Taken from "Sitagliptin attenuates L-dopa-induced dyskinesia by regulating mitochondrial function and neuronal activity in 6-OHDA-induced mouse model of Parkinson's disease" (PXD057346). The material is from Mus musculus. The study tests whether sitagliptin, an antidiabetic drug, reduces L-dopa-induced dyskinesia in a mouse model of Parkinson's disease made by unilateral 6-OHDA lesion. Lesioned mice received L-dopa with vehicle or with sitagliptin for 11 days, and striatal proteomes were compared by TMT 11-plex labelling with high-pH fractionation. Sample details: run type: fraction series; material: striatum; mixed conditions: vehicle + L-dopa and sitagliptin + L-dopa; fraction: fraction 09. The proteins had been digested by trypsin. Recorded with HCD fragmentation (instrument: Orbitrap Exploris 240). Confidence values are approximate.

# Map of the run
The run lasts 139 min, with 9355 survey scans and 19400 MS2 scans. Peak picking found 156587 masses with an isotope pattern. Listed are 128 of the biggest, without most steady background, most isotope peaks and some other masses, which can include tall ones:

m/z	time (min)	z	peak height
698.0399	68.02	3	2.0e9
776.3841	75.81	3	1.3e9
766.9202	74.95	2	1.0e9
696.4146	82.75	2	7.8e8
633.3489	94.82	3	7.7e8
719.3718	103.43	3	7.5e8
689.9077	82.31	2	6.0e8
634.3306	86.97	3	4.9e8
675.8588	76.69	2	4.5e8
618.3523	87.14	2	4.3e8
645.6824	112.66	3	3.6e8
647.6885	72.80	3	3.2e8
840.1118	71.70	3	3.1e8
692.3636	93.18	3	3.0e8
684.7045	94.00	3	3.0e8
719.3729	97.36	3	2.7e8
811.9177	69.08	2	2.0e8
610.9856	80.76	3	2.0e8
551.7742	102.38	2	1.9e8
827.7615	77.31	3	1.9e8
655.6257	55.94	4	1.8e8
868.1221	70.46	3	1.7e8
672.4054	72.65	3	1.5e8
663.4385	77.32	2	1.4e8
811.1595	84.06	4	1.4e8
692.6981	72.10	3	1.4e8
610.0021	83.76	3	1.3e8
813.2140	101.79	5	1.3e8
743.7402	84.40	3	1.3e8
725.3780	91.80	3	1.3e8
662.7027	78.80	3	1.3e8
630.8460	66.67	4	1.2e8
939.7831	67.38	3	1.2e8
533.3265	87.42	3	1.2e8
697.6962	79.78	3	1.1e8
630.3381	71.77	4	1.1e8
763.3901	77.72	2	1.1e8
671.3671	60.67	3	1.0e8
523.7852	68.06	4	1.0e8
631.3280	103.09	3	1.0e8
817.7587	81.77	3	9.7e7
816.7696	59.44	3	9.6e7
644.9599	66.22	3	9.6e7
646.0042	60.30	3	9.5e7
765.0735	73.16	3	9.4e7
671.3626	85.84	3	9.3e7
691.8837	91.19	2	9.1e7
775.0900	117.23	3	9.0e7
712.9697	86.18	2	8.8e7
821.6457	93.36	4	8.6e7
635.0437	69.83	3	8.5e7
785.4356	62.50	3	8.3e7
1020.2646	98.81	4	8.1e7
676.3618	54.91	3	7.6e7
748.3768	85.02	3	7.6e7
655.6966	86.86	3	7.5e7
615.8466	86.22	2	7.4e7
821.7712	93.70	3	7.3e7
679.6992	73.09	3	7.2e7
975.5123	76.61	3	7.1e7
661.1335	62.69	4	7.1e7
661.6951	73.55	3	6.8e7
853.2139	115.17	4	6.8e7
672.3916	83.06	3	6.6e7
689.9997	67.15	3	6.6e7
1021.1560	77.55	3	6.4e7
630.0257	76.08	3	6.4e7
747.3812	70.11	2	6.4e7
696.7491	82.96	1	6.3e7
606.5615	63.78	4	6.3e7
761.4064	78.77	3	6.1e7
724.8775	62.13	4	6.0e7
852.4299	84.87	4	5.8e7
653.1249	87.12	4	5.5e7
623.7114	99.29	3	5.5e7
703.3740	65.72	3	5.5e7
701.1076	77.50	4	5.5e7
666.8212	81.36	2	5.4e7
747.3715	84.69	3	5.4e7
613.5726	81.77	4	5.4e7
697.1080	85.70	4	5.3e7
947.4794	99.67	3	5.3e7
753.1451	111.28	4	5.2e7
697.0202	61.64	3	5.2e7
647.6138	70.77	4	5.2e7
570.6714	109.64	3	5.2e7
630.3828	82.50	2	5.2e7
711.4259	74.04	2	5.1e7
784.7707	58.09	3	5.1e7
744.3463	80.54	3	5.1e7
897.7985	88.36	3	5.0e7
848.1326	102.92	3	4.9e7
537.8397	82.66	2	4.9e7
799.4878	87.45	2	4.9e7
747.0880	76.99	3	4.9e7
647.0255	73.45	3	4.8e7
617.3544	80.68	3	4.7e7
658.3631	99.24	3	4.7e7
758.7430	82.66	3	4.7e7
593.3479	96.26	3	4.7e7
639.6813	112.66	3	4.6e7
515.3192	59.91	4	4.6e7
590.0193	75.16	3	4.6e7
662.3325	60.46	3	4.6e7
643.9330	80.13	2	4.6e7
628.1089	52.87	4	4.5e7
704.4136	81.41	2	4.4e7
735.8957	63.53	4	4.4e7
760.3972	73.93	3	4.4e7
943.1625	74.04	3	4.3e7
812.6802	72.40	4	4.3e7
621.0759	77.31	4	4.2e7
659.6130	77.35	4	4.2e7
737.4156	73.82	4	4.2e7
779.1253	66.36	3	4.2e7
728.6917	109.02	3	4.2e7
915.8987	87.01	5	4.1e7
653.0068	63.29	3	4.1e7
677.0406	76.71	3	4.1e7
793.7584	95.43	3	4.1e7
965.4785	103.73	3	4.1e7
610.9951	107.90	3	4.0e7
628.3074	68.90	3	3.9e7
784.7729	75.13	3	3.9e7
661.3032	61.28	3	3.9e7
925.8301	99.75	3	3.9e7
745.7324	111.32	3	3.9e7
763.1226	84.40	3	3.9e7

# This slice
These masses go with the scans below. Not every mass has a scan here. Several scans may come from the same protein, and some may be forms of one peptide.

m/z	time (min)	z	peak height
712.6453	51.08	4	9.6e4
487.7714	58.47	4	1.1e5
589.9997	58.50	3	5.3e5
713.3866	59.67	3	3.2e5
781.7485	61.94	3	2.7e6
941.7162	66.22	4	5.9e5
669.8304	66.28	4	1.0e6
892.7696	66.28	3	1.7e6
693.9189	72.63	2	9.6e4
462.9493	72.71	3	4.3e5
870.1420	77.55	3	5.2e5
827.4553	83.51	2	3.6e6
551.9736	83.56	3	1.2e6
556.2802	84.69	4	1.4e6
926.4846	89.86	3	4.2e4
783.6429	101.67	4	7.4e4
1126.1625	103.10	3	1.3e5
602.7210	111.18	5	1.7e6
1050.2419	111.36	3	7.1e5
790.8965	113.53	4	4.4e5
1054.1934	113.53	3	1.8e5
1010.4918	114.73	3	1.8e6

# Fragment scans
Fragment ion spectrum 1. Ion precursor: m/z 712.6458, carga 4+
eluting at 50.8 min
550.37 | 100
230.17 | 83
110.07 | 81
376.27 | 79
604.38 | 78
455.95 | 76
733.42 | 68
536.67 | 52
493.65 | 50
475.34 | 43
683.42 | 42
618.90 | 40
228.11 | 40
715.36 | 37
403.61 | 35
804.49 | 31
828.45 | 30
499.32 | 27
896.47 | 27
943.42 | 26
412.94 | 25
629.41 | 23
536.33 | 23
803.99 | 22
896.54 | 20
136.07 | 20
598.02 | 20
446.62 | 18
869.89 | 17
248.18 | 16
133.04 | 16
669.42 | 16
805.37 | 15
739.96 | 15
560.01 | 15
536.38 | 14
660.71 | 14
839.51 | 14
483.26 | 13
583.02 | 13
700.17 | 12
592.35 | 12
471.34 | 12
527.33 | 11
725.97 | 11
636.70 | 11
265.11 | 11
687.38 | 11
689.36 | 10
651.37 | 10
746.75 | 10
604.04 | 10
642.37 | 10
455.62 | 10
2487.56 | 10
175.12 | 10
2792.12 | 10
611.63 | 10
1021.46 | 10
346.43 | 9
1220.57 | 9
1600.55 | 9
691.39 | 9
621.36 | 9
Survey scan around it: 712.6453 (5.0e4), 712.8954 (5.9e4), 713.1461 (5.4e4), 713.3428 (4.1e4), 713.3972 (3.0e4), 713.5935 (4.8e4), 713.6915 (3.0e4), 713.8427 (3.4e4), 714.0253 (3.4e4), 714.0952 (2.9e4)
Peptide: K[TMT6plex]LTGIK[TMT6plex]HELQANC[Carbamidomethyl]YEEVK[TMT6plex]
Chance of being right: 60%
Other contenders: [TMT6plex]-KLTGIK[TMT6plex]HELQANC[Carbamidomethyl]YEEVK[TMT6plex], 40%
The fragments leave the site open.
Source protein: Cofilin-1 (Cfl1, P18760)
Peak assignments under the best match:
550.37 → b6^2+
230.17 → cleaved tag
110.07 → Imm-H
376.27 → y1
604.38 → y3
455.95 → b8^3+
733.42 → y4
493.65 → b9^3+
475.34 → y2
683.42 → b8^2+
618.90 → b7^2+
804.49 → b10^2+ isotope
896.47 → y5
412.94 → b7^3+
629.41 → b4
536.33 → b10^3+
803.99 → b10^2+
896.54 → b12^2+
136.07 → Imm-Y
598.02 → b12^3+
133.04 → Imm-C(cam)
739.96 → b9^2+
560.01 → b11^3+
839.51 → b11^2+
471.34 → b2
651.37 → b13^3+

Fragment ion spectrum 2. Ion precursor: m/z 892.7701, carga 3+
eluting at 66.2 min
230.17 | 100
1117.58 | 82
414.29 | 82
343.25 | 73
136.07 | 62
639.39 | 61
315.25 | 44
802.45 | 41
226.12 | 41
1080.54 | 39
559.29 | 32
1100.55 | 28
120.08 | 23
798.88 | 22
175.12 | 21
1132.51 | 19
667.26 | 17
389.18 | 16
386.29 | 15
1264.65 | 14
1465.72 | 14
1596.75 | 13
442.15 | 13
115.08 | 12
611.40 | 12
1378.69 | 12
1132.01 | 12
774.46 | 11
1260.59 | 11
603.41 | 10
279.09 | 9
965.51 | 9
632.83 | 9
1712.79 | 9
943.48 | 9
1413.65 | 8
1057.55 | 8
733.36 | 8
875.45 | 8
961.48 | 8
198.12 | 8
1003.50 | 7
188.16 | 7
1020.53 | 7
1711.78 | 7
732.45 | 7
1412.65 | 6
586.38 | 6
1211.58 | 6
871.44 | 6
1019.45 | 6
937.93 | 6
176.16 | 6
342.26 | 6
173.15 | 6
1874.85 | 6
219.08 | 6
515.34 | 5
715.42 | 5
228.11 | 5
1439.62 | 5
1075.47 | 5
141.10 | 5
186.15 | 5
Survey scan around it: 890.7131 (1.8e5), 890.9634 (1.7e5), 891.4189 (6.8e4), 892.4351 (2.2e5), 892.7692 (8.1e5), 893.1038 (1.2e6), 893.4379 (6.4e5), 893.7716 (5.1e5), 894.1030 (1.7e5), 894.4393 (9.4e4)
Peptide: [TMT6plex]-IAPQYYDMSNFPQC[Carbamidomethyl]EAK[TMT6plex]R
Chance of being right: 99%
Other contenders: none in contention
Source protein: ATP-dependent RNA helicase DHX15 (Dhx15, O35286)
Peak assignments:
230.17 → cleaved tag
1117.58 → y7
414.29 → b2
343.25 → b1
136.07 → Imm-Y
639.39 → b4
315.25 → a1
802.45 → b5
226.12 → internal-PQ
1080.54 → b7
559.29 → y7^2+
1100.55 → y7-NH3
120.08 → Imm-F
798.88 → y11^2+
175.12 → y1
1132.51 → y16^2+ isotope
667.26 → internal-PQYYD
389.18 → internal-PQY
386.29 → a2
1264.65 → y8
1465.72 → y10
1596.75 → y11
442.15 → internal-YYD
611.40 → a4
1378.69 → y9
1132.01 → y16^2+
774.46 → a5
603.41 → y3
279.09 → internal-YD
965.51 → b6
632.83 → y8^2+
1712.79 → y12 isotope
943.48 → internal-PQC[Carbamidomethyl]EAK[TMT6plex]
1413.65 → b10 isotope
733.36 → y10^2+
875.45 → y5-NH3
198.12 → internal-PQ-CO
1003.50 → y6-NH3
1020.53 → y6
1711.78 → y12
732.45 → y4
1412.65 → b10
586.38 → y3-NH3
1211.58 → b8
1019.45 → y14^2+
937.93 → y13^2+
1874.85 → y13
219.08 → internal-MS
515.34 → y2-NH3
715.42 → y4-NH3

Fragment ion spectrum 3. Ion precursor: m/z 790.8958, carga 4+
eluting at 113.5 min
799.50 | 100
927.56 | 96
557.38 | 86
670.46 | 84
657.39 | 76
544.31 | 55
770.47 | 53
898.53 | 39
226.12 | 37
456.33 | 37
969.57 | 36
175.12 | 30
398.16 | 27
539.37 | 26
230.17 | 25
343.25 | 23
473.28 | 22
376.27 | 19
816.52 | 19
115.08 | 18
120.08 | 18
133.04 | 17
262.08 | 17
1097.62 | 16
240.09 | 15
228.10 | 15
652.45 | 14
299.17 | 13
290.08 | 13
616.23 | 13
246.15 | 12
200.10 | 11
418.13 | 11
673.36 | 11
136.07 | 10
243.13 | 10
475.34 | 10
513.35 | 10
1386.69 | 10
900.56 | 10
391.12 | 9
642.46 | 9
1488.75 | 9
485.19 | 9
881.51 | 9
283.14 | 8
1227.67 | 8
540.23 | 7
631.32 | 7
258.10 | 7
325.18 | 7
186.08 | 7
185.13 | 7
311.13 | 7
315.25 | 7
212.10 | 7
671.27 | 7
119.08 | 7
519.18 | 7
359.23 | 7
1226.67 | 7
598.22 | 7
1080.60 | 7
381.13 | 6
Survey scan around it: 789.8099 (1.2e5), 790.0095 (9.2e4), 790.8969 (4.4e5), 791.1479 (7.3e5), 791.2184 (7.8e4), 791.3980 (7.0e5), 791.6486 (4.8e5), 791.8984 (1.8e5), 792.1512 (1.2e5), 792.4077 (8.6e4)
Peptide: [TMT6plex]-LLTLEQPQGDSMMTC[Carbamidomethyl]EQAQLLANLAR
Chance of being right: 99%
Other contenders: none in contention
Source protein: Catechol O-methyltransferase domain-containing protein 1 (Comtd1, Q8BIG7)
Peak assignments:
799.50 → b5
927.56 → b6
557.38 → b3
670.46 → b4
657.39 → y6
544.31 → y5
770.47 → y7
898.53 → y8
226.12 → internal-QP
456.33 → b2
969.57 → y9
175.12 → y1
398.16 → internal-PQGD
539.37 → b3-H2O
230.17 → cleaved tag
343.25 → b1
473.28 → y4
133.04 → Imm-C(cam)
262.08 → internal-TC[Carbamidomethyl]
1097.62 → y10
240.09 → internal-EQ-H2O
652.45 → b4-H2O
299.17 → internal-LAN
290.08 → internal-C[Carbamidomethyl]E
616.23 → internal-PQGDSM
246.15 → y2
200.10 → internal-QA
418.13 → internal-C[Carbamidomethyl]EQ
243.13 → internal-LE
1386.69 → y12
391.12 → internal-TC[Carbamidomethyl]E
642.46 → a4
485.19 → internal-PQGDS
881.51 → y8-NH3
283.14 → internal-PQG
1227.67 → y11 isotope
258.10 → internal-EQ
186.08 → internal-QG
185.13 → internal-LA
315.25 → a1
519.18 → internal-TC[Carbamidomethyl]EQ
359.23 → y3
1226.67 → y11
1080.60 → y10-NH3

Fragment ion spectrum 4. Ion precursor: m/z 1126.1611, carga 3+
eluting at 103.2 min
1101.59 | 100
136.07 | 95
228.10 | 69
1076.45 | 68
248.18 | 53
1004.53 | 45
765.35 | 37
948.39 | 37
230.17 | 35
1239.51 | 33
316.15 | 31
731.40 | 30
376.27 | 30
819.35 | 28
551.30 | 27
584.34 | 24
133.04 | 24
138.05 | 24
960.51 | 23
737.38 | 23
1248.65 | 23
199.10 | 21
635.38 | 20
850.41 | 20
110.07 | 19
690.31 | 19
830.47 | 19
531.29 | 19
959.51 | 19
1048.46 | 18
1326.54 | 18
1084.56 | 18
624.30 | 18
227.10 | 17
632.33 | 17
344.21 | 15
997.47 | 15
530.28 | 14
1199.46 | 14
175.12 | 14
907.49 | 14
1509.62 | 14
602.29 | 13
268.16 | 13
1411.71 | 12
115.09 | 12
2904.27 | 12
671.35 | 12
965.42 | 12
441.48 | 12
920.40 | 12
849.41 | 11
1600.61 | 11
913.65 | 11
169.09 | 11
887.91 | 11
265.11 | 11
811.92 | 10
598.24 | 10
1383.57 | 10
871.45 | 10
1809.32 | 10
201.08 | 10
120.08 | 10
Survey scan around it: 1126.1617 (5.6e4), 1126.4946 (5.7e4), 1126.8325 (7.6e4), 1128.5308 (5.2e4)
Peptide: [TMT6plex]-NWC[Carbamidomethyl]EEQYSGGC[Carbamidomethyl]YTTYFPPGILTQYGR
Chance of being right: 99%
Other contenders: none in contention
Source protein: Amine oxidase [flavin-containing] B (Maob, Q8BW75)
Peak assignments:
1101.59 → y10
136.07 → Imm-Y
1076.45 → b6
1004.53 → y9
948.39 → b5
230.17 → cleaved tag
1239.51 → b7
819.35 → b4
551.30 → y10^2+
133.04 → Imm-C(cam)
737.38 → y6
1248.65 → y11
690.31 → b3
1048.46 → a6
1326.54 → b8
1084.56 → y10-NH3
624.30 → y5
344.21 → b1
530.28 → b2
175.12 → y1
907.49 → y8
268.16 → internal-PGI
1411.71 → y12
920.40 → a5
1600.61 → b11
265.11 → internal-YT
1383.57 → b9
120.08 → Imm-F

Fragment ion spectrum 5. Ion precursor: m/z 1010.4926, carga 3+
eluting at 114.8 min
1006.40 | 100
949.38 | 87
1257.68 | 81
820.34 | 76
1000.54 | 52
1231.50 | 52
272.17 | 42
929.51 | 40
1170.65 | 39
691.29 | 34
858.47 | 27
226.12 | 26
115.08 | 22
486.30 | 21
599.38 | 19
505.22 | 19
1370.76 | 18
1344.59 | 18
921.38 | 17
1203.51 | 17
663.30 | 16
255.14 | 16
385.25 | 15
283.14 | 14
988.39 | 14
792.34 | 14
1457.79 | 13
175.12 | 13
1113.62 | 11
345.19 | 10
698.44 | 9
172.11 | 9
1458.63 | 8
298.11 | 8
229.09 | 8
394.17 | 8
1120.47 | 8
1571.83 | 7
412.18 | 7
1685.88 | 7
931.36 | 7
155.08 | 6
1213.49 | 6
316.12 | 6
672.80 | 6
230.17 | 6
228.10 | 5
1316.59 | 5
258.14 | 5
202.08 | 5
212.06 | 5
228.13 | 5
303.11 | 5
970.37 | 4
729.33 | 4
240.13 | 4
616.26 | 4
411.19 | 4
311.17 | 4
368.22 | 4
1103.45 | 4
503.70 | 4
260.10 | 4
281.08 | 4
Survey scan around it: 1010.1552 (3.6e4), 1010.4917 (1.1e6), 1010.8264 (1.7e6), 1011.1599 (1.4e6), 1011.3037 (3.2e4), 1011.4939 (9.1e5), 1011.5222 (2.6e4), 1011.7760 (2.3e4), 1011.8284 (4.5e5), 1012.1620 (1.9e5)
Peptide: [TMT6plex]-DC[Carbamidomethyl]WEEGPQLNNSISGLAAC[Carbamidomethyl]VLTLPR
Chance of being right: 99%
Other contenders: none in contention
Source protein: Kelch-like protein 22 (Klhl22, Q99JN2)
Peak assignments:
1006.40 → b6
949.38 → b5
1257.68 → y12
820.34 → b4
1000.54 → y9
1231.50 → b8
272.17 → y2
929.51 → y8
1170.65 → y11
691.29 → b3
858.47 → y7
226.12 → internal-PQ
486.30 → y4
599.38 → y5
505.22 → b2
1370.76 → y13
1344.59 → b9
921.38 → a5
1203.51 → a8
663.30 → a3
255.14 → y2-NH3
385.25 → y3
283.14 → internal-GPQ
988.39 → b6-H2O
792.34 → a4
1457.79 → y14
175.12 → y1
1113.62 → y10
345.19 → b1
698.44 → y6
1458.63 → b10
298.11 → internal-NNS-H2O
229.09 → internal-NN
1571.83 → y15
412.18 → internal-EGPQ
1685.88 → y16
931.36 → b5-H2O
155.08 → internal-GP
1213.49 → b8-H2O
316.12 → internal-NNS
230.17 → cleaved tag
1316.59 → a9
258.14 → internal-ISG
202.08 → internal-NS
228.13 → internal-LN
303.11 → internal-AAC[Carbamidomethyl]
240.13 → internal-ISG-H2O
368.22 → y3-NH3
1103.45 → b7
260.10 → internal-C[Carbamidomethyl]V

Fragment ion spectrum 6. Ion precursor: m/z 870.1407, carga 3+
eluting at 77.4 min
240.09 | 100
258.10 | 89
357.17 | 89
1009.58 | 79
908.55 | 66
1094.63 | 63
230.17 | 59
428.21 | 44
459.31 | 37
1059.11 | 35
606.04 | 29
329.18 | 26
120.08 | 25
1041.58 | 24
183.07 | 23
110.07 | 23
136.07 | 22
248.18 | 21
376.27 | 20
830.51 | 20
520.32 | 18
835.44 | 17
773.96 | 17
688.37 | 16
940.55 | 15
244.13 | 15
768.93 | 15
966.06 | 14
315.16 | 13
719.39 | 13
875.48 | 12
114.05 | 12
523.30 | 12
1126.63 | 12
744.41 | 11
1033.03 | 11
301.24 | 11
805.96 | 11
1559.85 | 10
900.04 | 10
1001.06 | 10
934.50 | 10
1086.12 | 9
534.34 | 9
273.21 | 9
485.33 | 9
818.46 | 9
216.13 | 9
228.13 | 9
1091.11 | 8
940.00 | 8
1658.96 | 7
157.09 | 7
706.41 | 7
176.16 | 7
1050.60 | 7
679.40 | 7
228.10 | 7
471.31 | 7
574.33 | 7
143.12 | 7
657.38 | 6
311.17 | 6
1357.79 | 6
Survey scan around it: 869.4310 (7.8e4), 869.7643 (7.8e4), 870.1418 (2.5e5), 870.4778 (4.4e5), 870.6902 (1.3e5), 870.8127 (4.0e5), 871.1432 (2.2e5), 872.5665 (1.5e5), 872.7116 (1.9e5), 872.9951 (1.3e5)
Peptide: [Acetyl]-ASGVAVSDGVIK[TMT6plex]VFNDM[Oxidation]K[TMT6plex]VR
Chance of being right: 90%
Other contenders: none in contention
Source protein: Cofilin-1 (Cfl1, P18760)
Peak assignments:
240.09 → b3-H2O
258.10 → b3
357.17 → b4
1009.58 → y14-CH4SO^2+
908.55 → y12-CH4SO^2+
1094.63 → y16-CH4SO^2+
230.17 → cleaved tag
428.21 → b5
1059.11 → y15-CH4SO^2+
329.18 → a4
120.08 → Imm-F
1041.58 → y14^2+
183.07 → b2-H2O
773.96 → y9-CH4SO^2+
940.55 → y12^2+
244.13 → internal-SGV
315.16 → internal-SGVA
875.48 → y5-H2O
114.05 → b1
1126.63 → y16^2+
805.96 → y9^2+
228.13 → internal-GVA
1091.11 → y15^2+

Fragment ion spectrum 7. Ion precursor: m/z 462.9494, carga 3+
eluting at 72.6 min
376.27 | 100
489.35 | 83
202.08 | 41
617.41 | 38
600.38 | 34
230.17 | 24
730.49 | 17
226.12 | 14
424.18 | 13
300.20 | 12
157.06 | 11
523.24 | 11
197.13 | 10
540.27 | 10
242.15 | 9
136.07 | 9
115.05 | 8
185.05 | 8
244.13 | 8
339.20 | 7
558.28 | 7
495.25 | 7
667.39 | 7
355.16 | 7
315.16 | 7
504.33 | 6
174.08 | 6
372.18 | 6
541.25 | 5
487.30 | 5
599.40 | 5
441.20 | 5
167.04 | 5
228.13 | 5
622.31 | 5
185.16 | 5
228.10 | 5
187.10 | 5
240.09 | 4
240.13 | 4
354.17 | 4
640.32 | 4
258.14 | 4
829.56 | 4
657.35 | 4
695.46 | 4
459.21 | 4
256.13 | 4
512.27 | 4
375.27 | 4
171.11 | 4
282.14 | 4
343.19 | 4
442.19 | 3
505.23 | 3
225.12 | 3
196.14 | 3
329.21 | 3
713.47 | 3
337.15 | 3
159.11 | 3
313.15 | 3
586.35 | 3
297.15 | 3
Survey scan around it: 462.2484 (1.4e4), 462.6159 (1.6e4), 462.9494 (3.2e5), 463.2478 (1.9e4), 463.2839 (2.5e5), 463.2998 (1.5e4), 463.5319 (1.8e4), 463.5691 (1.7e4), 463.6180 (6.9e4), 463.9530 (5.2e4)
Peptide: SNLGSVVLQLK[TMT6plex]
Chance of being right: 99%
Other contenders: none in contention
Source protein: ATP-dependent RNA helicase DHX15 (Dhx15, O35286)
Peak assignments:
376.27 → y1
489.35 → y2
202.08 → b2
617.41 → y3
600.38 → y3-NH3
230.17 → cleaved tag
730.49 → y4
226.12 → internal-GSV-H2O
540.27 → b6-H2O
242.15 → internal-LQ
185.05 → b2-NH3
244.13 → internal-GSV
558.28 → b6
355.16 → b4-NH3
315.16 → b3
174.08 → a2
372.18 → b4
541.25 → b6-NH3
599.40 → y3-H2O
441.20 → b5-H2O
228.13 → internal-NL
187.10 → internal-SV
240.13 → internal-LGS-H2O
354.17 → b4-H2O
640.32 → b7-NH3
258.14 → internal-LGS
829.56 → y5
657.35 → b7
459.21 → b5
171.11 → internal-LG
343.19 → internal-GSVV
442.19 → b5-NH3
713.47 → y4-NH3
159.11 → internal-SV-CO
297.15 → b3-H2O

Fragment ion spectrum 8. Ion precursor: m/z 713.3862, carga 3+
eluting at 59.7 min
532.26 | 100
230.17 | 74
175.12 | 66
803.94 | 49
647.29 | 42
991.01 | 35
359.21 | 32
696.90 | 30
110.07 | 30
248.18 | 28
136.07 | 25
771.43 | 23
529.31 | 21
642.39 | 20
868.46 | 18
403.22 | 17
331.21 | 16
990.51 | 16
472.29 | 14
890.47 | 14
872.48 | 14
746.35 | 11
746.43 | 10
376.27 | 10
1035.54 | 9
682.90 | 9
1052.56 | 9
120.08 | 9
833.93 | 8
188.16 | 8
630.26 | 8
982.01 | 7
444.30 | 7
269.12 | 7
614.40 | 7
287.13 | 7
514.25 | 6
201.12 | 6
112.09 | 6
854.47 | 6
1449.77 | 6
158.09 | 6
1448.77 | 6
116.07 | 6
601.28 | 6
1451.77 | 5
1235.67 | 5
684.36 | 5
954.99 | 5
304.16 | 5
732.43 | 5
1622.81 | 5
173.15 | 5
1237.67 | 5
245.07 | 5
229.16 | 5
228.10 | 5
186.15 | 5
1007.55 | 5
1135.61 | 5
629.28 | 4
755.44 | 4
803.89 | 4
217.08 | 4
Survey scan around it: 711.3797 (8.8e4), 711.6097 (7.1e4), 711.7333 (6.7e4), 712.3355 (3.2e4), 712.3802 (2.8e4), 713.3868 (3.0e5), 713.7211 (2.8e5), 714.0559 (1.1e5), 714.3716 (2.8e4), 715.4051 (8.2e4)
Peptide: [TMT6plex]-ELGLETYK[TMT6plex]VN[Deamidated]EVER
Chance of being right: 99%
Other contenders: none in contention
Source protein: Amine oxidase [flavin-containing] B (Maob, Q8BW75)
Peak assignments:
532.26 → y4
230.17 → cleaved tag
175.12 → y1
803.94 → b10^2+
647.29 → y5
359.21 → b1
696.90 → b8^2+
136.07 → Imm-Y
771.43 → b5
529.31 → b3
642.39 → b4
868.46 → b11^2+
403.22 → y3
331.21 → a1
472.29 → b2
890.47 → y13^2+
872.48 → b6
746.35 → y6
746.43 → b9^2+
1035.54 → b7
833.93 → y12^2+
630.26 → y5-NH3
444.30 → a2
614.40 → a4
287.13 → y2-NH3
514.25 → y4-H2O
112.09 → Imm-R-NH3
854.47 → b6-H2O
158.09 → y1-NH3
684.36 → y9^2+
304.16 → y2
245.07 → internal-N[Deamidated]E
1007.55 → a7
629.28 → y5-H2O
217.08 → internal-N[Deamidated]E-CO

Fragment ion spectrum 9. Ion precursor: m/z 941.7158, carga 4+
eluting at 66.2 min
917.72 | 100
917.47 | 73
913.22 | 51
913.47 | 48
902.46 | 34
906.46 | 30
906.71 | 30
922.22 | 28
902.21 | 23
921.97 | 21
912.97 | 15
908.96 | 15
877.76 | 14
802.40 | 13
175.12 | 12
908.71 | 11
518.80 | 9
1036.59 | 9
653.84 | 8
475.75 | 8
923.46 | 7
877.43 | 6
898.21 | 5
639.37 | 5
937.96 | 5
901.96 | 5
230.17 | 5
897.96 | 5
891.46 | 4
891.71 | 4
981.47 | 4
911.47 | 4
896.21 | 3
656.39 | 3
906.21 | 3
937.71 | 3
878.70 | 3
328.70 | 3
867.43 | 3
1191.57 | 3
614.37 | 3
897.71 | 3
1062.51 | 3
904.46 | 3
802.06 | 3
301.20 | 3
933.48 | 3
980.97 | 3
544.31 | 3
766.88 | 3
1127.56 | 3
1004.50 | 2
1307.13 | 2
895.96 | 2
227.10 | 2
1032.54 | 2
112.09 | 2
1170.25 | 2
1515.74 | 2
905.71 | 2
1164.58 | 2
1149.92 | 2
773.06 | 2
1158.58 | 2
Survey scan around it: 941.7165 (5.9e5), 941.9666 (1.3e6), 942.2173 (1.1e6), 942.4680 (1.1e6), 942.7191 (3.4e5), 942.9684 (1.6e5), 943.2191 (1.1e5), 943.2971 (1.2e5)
Peptide: none found

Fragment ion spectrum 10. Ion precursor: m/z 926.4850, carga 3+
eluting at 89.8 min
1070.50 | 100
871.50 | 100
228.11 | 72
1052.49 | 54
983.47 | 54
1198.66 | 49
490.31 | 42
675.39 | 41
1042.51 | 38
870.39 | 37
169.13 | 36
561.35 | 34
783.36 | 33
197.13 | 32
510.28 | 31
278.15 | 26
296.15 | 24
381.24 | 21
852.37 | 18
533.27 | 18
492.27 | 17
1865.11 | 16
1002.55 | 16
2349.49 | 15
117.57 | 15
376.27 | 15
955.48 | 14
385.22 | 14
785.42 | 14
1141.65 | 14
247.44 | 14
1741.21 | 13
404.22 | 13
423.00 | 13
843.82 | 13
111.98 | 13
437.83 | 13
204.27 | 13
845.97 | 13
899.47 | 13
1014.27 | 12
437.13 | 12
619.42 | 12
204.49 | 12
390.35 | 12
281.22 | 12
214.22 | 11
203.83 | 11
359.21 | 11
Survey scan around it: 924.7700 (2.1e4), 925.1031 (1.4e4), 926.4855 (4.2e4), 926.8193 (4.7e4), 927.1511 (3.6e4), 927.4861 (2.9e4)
Peptide: [TMT6plex]-ESSYSSLSPPTLTPVMPVNAGGK[TMT6plex]
Chance of being right: 99%
Other contenders: none in contention
Source protein: Probable JmjC domain-containing histone demethylation protein 2C (Jmjd1c, Q69ZK6)
Peak assignments:
1070.50 → b8
871.50 → y7
1052.49 → b8-H2O
983.47 → b7
1198.66 → y10
490.31 → y3
675.39 → y5
1042.51 → a8
870.39 → b6
169.13 → internal-PV-CO
561.35 → y4
783.36 → b5
197.13 → internal-PV
510.28 → internal-PPTLT
278.15 → internal-PPT-H2O
296.15 → internal-PPT
852.37 → b6-H2O
533.27 → b3
1002.55 → y8
376.27 → y1
955.48 → a7
359.21 → b1

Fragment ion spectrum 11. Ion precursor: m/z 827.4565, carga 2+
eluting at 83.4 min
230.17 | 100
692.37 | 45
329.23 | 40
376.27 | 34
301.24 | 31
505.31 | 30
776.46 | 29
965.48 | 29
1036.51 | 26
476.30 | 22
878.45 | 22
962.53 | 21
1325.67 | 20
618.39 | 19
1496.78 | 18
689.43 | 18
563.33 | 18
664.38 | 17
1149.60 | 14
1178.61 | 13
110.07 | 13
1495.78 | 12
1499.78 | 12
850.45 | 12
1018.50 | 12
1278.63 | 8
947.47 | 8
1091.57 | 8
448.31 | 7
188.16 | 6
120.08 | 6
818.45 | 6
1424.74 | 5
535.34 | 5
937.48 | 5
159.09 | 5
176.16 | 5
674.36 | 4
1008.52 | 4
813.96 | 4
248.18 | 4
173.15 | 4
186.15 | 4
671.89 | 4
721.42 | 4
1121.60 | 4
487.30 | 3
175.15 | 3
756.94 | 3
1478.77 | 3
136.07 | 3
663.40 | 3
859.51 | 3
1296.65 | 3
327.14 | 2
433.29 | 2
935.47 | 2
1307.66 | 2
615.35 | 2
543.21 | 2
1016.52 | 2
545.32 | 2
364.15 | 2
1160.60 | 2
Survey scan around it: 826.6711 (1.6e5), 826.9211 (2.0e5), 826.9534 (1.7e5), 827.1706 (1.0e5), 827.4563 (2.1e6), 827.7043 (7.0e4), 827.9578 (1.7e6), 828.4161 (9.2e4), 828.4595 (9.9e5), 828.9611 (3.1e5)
Peptide: [TMT6plex]-VFSEWSAIEK[TMT6plex]
Chance of being right: 99%
Other contenders: none in contention
Source protein: Sorting nexin-4 (Snx4, Q91YJ2)
Peak assignments:
230.17 → cleaved tag
692.37 → b4
329.23 → b1
376.27 → y1
301.24 → a1
505.31 → y2
776.46 → y5
965.48 → b6
1036.51 → b7
476.30 → b2
878.45 → b5
962.53 → y6
1325.67 → y9
618.39 → y3
689.43 → y4
563.33 → b3
664.38 → a4
1149.60 → b8
1178.61 → y8
850.45 → a5
1018.50 → b7-H2O
1278.63 → b9
947.47 → b6-H2O
1091.57 → y7
448.31 → a2
120.08 → Imm-F
818.45 → parent-H2O^2+
535.34 → a3
937.48 → a6
159.09 → Imm-W
674.36 → b4-H2O
1008.52 → a7
1121.60 → a8
487.30 → y2-H2O
1307.66 → y9-H2O
545.32 → b3-H2O
364.15 → internal-FSE
1160.60 → y8-H2O

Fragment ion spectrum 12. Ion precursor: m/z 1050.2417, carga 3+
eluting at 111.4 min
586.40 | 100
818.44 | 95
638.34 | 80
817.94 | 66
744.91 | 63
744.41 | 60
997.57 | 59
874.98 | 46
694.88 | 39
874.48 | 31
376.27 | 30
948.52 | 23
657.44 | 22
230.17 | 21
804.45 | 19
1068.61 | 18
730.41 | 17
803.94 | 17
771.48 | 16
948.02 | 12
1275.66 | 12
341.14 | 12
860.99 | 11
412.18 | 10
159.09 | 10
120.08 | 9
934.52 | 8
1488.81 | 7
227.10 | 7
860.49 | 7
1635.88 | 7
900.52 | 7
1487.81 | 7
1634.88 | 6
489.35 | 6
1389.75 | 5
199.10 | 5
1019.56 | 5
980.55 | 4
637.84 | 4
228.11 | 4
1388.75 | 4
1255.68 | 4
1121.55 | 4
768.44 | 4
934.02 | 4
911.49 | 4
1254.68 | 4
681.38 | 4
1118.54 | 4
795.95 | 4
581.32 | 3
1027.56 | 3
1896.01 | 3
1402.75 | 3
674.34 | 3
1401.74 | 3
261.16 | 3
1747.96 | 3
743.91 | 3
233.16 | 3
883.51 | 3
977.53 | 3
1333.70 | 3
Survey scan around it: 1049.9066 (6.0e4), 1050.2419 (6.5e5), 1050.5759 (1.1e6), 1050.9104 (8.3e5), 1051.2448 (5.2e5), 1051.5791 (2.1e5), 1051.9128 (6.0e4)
Peptide: [TMT6plex]-ESK[Succinyl]K[TMT6plex]EDLVFIFWAPENAPLK[TMT6plex]
Chance of being right: 75%
Other contenders: none in contention
Source protein: Cofilin-1 (Cfl1, P18760), if the peptide is right
Peak assignments:
586.40 → y3
818.44 → b9^2+ isotope
638.34 → b6^2+
817.94 → b9^2+
744.91 → b8^2+ isotope
744.41 → b8^2+
997.57 → y7
874.98 → b10^2+ isotope
694.88 → b7^2+
874.48 → b10^2+
376.27 → y1
948.52 → b11^2+ isotope
657.44 → y4
230.17 → cleaved tag
1068.61 → y8
771.48 → y5
948.02 → b11^2+
1275.66 → b6
341.14 → internal-PEN
412.18 → internal-APEN
159.09 → Imm-W
120.08 → Imm-F
1488.81 → b8 isotope
227.10 → internal-PE
1635.88 → b9 isotope
900.52 → y6
1487.81 → b8
1634.88 → b9
489.35 → y2
1389.75 → b7 isotope
199.10 → internal-PE-CO
980.55 → y7-NH3
1388.75 → b7
1255.68 → y9 isotope
1254.68 → y9
1402.75 → y10 isotope
674.34 → b3
1401.74 → y10
261.16 → internal-FI
1747.96 → b10
233.16 → internal-FI-CO

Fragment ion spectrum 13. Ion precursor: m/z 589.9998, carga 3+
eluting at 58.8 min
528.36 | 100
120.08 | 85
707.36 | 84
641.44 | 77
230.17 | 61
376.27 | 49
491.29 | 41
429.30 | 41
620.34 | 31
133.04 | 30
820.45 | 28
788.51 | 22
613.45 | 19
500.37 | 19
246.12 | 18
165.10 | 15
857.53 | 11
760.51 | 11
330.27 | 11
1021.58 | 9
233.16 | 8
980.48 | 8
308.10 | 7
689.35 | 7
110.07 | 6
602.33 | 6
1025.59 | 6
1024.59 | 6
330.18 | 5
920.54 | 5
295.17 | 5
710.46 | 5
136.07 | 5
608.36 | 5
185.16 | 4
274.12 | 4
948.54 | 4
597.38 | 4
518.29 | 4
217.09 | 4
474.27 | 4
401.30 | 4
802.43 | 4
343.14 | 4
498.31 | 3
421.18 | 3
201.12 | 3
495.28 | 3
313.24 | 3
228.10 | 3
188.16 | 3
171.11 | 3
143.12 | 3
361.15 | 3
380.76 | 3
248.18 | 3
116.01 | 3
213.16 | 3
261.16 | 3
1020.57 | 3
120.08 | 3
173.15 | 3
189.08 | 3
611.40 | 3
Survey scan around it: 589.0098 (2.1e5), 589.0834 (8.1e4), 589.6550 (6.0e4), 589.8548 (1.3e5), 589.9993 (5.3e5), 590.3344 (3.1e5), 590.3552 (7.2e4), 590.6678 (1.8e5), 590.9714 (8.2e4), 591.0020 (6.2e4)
Peptide: K[TMT6plex]AVLFC[Carbamidomethyl]LSEDK[TMT6plex]
Chance of being right: 98%
Other contenders: none in contention
Source protein: Cofilin-1 (Cfl1, P18760)
Peak assignments:
528.36 → b3
120.08 → Imm-F
707.36 → y4
641.44 → b4
230.17 → cleaved tag
376.27 → y1
491.29 → y2
429.30 → b2
620.34 → y3
133.04 → Imm-C(cam)
820.45 → y5
788.51 → b5
613.45 → a4
500.37 → a3
246.12 → internal-C[Carbamidomethyl]L-CO
760.51 → a5
330.27 → a1
233.16 → internal-LF-CO
980.48 → y6
308.10 → internal-FC[Carbamidomethyl]
689.35 → y4-H2O
602.33 → y3-H2O
920.54 → a6
185.16 → internal-VL-CO
274.12 → internal-C[Carbamidomethyl]L
948.54 → b6
474.27 → y2-NH3
401.30 → a2
802.43 → y5-H2O
343.14 → internal-C[Carbamidomethyl]LS-H2O
421.18 → internal-LFC[Carbamidomethyl]
201.12 → internal-LS
171.11 → internal-AV
143.12 → internal-AV-CO
361.15 → internal-C[Carbamidomethyl]LS
213.16 → internal-VL
261.16 → internal-LF

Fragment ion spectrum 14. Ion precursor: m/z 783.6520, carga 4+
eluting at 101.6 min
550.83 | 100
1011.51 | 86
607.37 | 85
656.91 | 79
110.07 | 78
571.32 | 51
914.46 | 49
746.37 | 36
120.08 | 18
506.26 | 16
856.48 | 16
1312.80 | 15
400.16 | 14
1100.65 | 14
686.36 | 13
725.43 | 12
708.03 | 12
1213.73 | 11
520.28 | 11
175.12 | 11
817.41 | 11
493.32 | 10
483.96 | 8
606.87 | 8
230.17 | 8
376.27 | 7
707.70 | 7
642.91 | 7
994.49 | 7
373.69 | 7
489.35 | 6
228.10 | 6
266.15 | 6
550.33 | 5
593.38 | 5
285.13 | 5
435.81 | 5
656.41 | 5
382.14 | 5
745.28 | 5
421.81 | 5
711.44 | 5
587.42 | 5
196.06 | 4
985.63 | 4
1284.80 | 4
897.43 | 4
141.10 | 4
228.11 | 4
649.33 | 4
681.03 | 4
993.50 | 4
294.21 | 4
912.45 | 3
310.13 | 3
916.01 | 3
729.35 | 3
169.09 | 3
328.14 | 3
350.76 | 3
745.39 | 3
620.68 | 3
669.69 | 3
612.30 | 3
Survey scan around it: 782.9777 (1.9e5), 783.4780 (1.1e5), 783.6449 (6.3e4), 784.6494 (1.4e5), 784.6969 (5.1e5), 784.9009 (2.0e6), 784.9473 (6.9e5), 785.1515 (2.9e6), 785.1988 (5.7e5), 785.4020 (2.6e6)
Peptide: [TMT6plex]-K[TMT6plex]LGIDDLVHFDFM[Oxidation]DPPAPETLMR
Chance of being right: 99%
Other contenders: none in contention
Source protein: ATP-dependent RNA helicase DHX15 (Dhx15, O35286)
Peak assignments:
550.83 → b6^2+
1011.51 → y9
607.37 → b7^2+
656.91 → b8^2+
110.07 → Imm-H
571.32 → b11^3+
914.46 → y8
746.37 → y6
120.08 → Imm-F
506.26 → y9^2+
856.48 → b11^2+
1312.80 → b8
400.16 → internal-HFD
1100.65 → b6
725.43 → b9^2+
708.03 → b14^3+ isotope
1213.73 → b7
520.28 → y4
175.12 → y1
817.41 → y7
493.32 → b5^2+
483.96 → b9^3+
230.17 → cleaved tag
707.70 → b14^3+
994.49 → y9-NH3
373.69 → y6^2+
266.15 → internal-PPA
285.13 → internal-HF
435.81 → b4^2+
587.42 → b1
985.63 → b5
1284.80 → a8
897.43 → y8-NH3
141.10 → internal-PA-CO
649.33 → y5
993.50 → y9-H2O
294.21 → b1^2+
310.13 → internal-DPP
729.35 → y6-NH3
169.09 → internal-PA
328.14 → internal-PET
350.76 → b2^2+

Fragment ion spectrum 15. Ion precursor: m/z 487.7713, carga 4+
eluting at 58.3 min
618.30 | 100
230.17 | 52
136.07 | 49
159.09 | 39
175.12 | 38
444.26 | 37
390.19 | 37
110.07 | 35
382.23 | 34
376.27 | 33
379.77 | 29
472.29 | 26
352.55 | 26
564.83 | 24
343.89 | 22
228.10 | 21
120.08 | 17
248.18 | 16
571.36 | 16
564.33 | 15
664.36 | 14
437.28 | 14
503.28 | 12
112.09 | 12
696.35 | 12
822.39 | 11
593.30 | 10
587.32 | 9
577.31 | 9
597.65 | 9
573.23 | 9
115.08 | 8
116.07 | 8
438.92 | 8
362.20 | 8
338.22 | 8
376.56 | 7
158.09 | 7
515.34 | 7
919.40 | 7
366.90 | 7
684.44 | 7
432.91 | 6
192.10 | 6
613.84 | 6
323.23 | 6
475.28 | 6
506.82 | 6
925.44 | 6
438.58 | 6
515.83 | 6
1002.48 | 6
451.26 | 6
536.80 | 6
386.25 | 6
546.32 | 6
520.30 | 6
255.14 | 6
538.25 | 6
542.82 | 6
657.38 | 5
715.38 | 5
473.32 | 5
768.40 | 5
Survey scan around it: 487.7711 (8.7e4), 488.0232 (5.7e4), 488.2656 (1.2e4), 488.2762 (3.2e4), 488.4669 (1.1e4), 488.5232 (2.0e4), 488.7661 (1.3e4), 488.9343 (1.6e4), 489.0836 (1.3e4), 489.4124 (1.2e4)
Peptide: [TMT6plex]-C[Carbamidomethyl]LDWN[Deamidated]RDILK[TMT6plex]R
Chance of being right: 90%
Other contenders: none in contention
Source protein: Protein-arginine deiminase type-2 (Padi2, Q08642)
Peak assignments:
618.30 → b3
230.17 → cleaved tag
159.09 → Imm-W
175.12 → y1
444.26 → y8^3+
390.19 → b1
382.23 → y7^3+
379.77 → y4^2+
343.89 → y6^3+
564.33 → y7-NH3^2+
437.28 → y5^2+
503.28 → b2
112.09 → Imm-R-NH3
573.23 → internal-DWN[Deamidated]R
362.20 → a1
158.09 → y1-NH3
515.34 → y2-NH3
919.40 → b5
323.23 → y3^2+
475.28 → a2
506.82 → y6-NH3^2+
520.30 → y10^3+
538.25 → b6^2+
657.38 → y8-NH3^2+

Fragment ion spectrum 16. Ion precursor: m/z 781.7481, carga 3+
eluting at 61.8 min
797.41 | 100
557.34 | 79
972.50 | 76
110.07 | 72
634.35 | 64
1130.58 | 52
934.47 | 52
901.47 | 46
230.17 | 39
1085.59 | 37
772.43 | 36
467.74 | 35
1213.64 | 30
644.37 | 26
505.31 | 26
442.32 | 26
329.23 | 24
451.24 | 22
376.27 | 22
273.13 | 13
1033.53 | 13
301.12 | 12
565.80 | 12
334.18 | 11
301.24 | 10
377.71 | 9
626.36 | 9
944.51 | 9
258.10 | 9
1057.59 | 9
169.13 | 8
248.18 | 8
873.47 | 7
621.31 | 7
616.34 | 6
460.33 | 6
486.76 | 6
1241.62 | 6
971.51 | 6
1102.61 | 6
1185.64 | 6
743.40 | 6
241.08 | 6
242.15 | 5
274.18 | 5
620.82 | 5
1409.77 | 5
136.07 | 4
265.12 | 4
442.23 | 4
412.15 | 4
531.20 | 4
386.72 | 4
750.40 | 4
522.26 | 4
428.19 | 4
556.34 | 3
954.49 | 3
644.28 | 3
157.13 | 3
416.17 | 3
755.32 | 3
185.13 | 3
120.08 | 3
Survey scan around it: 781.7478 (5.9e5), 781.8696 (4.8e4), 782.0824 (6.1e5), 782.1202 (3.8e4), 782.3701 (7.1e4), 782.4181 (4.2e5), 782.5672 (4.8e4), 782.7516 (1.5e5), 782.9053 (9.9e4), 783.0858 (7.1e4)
Peptide: [TMT6plex]-VLN[Deamidated]SQEALQPVHYEEK[TMT6plex]
Chance of being right: 99%
Other contenders: none in contention
Source protein: Amine oxidase [flavin-containing] B (Maob, Q8BW75)
Peak assignments:
797.41 → y4
557.34 → b3
972.50 → b7
110.07 → Imm-H
634.35 → y3
1130.58 → y7
934.47 → y5
901.47 → b6
230.17 → cleaved tag
1085.59 → b8
772.43 → b5
467.74 → y5^2+
1213.64 → b9
644.37 → b4
505.31 → y2
442.32 → b2
329.23 → b1
376.27 → y1
273.13 → internal-HY-CO
1033.53 → y6
301.12 → internal-HY
565.80 → y7^2+
334.18 → internal-PVH
301.24 → a1
626.36 → b4-H2O
944.51 → a7
258.10 → internal-QE
1057.59 → a8
873.47 → a6
621.31 → y8-NH3^2+
616.34 → y3-H2O
1241.62 → y8-NH3
1185.64 → a9
242.15 → internal-LQ
620.82 → y8-H2O^2+
1409.77 → b11
136.07 → Imm-Y
954.49 → b7-H2O
157.13 → internal-AL-CO
416.17 → internal-SQEA
755.32 → internal-PVHYEE
185.13 → internal-AL

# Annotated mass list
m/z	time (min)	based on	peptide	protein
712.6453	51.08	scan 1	K[TMT6plex]LTGIK[TMT6plex]HELQANC[Carbamidomethyl]YEEVK[TMT6plex] (site uncertain)	Cfl1
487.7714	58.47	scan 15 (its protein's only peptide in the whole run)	[TMT6plex]-C[Carbamidomethyl]LDWN[Deamidated]RDILK[TMT6plex]R	Padi2 (rests on one peptide)
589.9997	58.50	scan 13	K[TMT6plex]AVLFC[Carbamidomethyl]LSEDK[TMT6plex]	Cfl1
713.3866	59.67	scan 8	[TMT6plex]-ELGLETYK[TMT6plex]VN[Deamidated]EVER	Maob
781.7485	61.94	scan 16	[TMT6plex]-VLN[Deamidated]SQEALQPVHYEEK[TMT6plex]	Maob
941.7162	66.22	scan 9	unknown	-
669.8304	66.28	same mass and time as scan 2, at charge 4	[TMT6plex]-IAPQYYDMSNFPQC[Carbamidomethyl]EAK[TMT6plex]R	Dhx15
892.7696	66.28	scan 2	[TMT6plex]-IAPQYYDMSNFPQC[Carbamidomethyl]EAK[TMT6plex]R	Dhx15
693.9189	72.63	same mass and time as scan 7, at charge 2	SNLGSVVLQLK[TMT6plex]	Dhx15
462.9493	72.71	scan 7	SNLGSVVLQLK[TMT6plex]	Dhx15
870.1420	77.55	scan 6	[Acetyl]-ASGVAVSDGVIK[TMT6plex]VFNDM[Oxidation]K[TMT6plex]VR	Cfl1
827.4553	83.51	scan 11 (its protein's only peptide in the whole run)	[TMT6plex]-VFSEWSAIEK[TMT6plex]	Snx4 (rests on one peptide)
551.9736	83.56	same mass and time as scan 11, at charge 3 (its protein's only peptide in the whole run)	[TMT6plex]-VFSEWSAIEK[TMT6plex]	Snx4 (rests on one peptide)
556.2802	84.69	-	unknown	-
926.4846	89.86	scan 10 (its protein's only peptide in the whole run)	[TMT6plex]-ESSYSSLSPPTLTPVMPVNAGGK[TMT6plex]	Jmjd1c (rests on one peptide)
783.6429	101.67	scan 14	[TMT6plex]-K[TMT6plex]LGIDDLVHFDFM[Oxidation]DPPAPETLMR	Dhx15
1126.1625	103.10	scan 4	[TMT6plex]-NWC[Carbamidomethyl]EEQYSGGC[Carbamidomethyl]YTTYFPPGILTQYGR	Maob
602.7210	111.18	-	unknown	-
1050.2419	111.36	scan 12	[TMT6plex]-ESK[Succinyl]K[TMT6plex]EDLVFIFWAPENAPLK[TMT6plex] (uncertain)	Cfl1, if the peptide is right
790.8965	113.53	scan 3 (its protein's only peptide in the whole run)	[TMT6plex]-LLTLEQPQGDSMMTC[Carbamidomethyl]EQAQLLANLAR	Comtd1 (rests on one peptide)
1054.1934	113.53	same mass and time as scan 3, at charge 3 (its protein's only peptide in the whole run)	[TMT6plex]-LLTLEQPQGDSMMTC[Carbamidomethyl]EQAQLLANLAR	Comtd1 (rests on one peptide)
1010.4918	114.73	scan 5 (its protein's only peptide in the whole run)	[TMT6plex]-DC[Carbamidomethyl]WEEGPQLNNSISGLAAC[Carbamidomethyl]VLTLPR	Klhl22 (rests on one peptide)

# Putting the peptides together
- Scans 1, 6 and 13: 3 peptides of Cofilin-1 (Cfl1, P18760). These scans cover residues 2-21, 34-44 and 127-144 of its 166 residues. Scan 12 may belong here too.
- Scans 2, 7 and 14: 3 peptides of ATP-dependent RNA helicase DHX15 (Dhx15, O35286). These scans cover residues 505-538 and 761-778 of its 795 residues.
- Scans 4, 8 and 16: 3 peptides of Amine oxidase [flavin-containing] B (Maob, Q8BW75). These scans cover residues 74-87 and 371-412 of its 520 residues.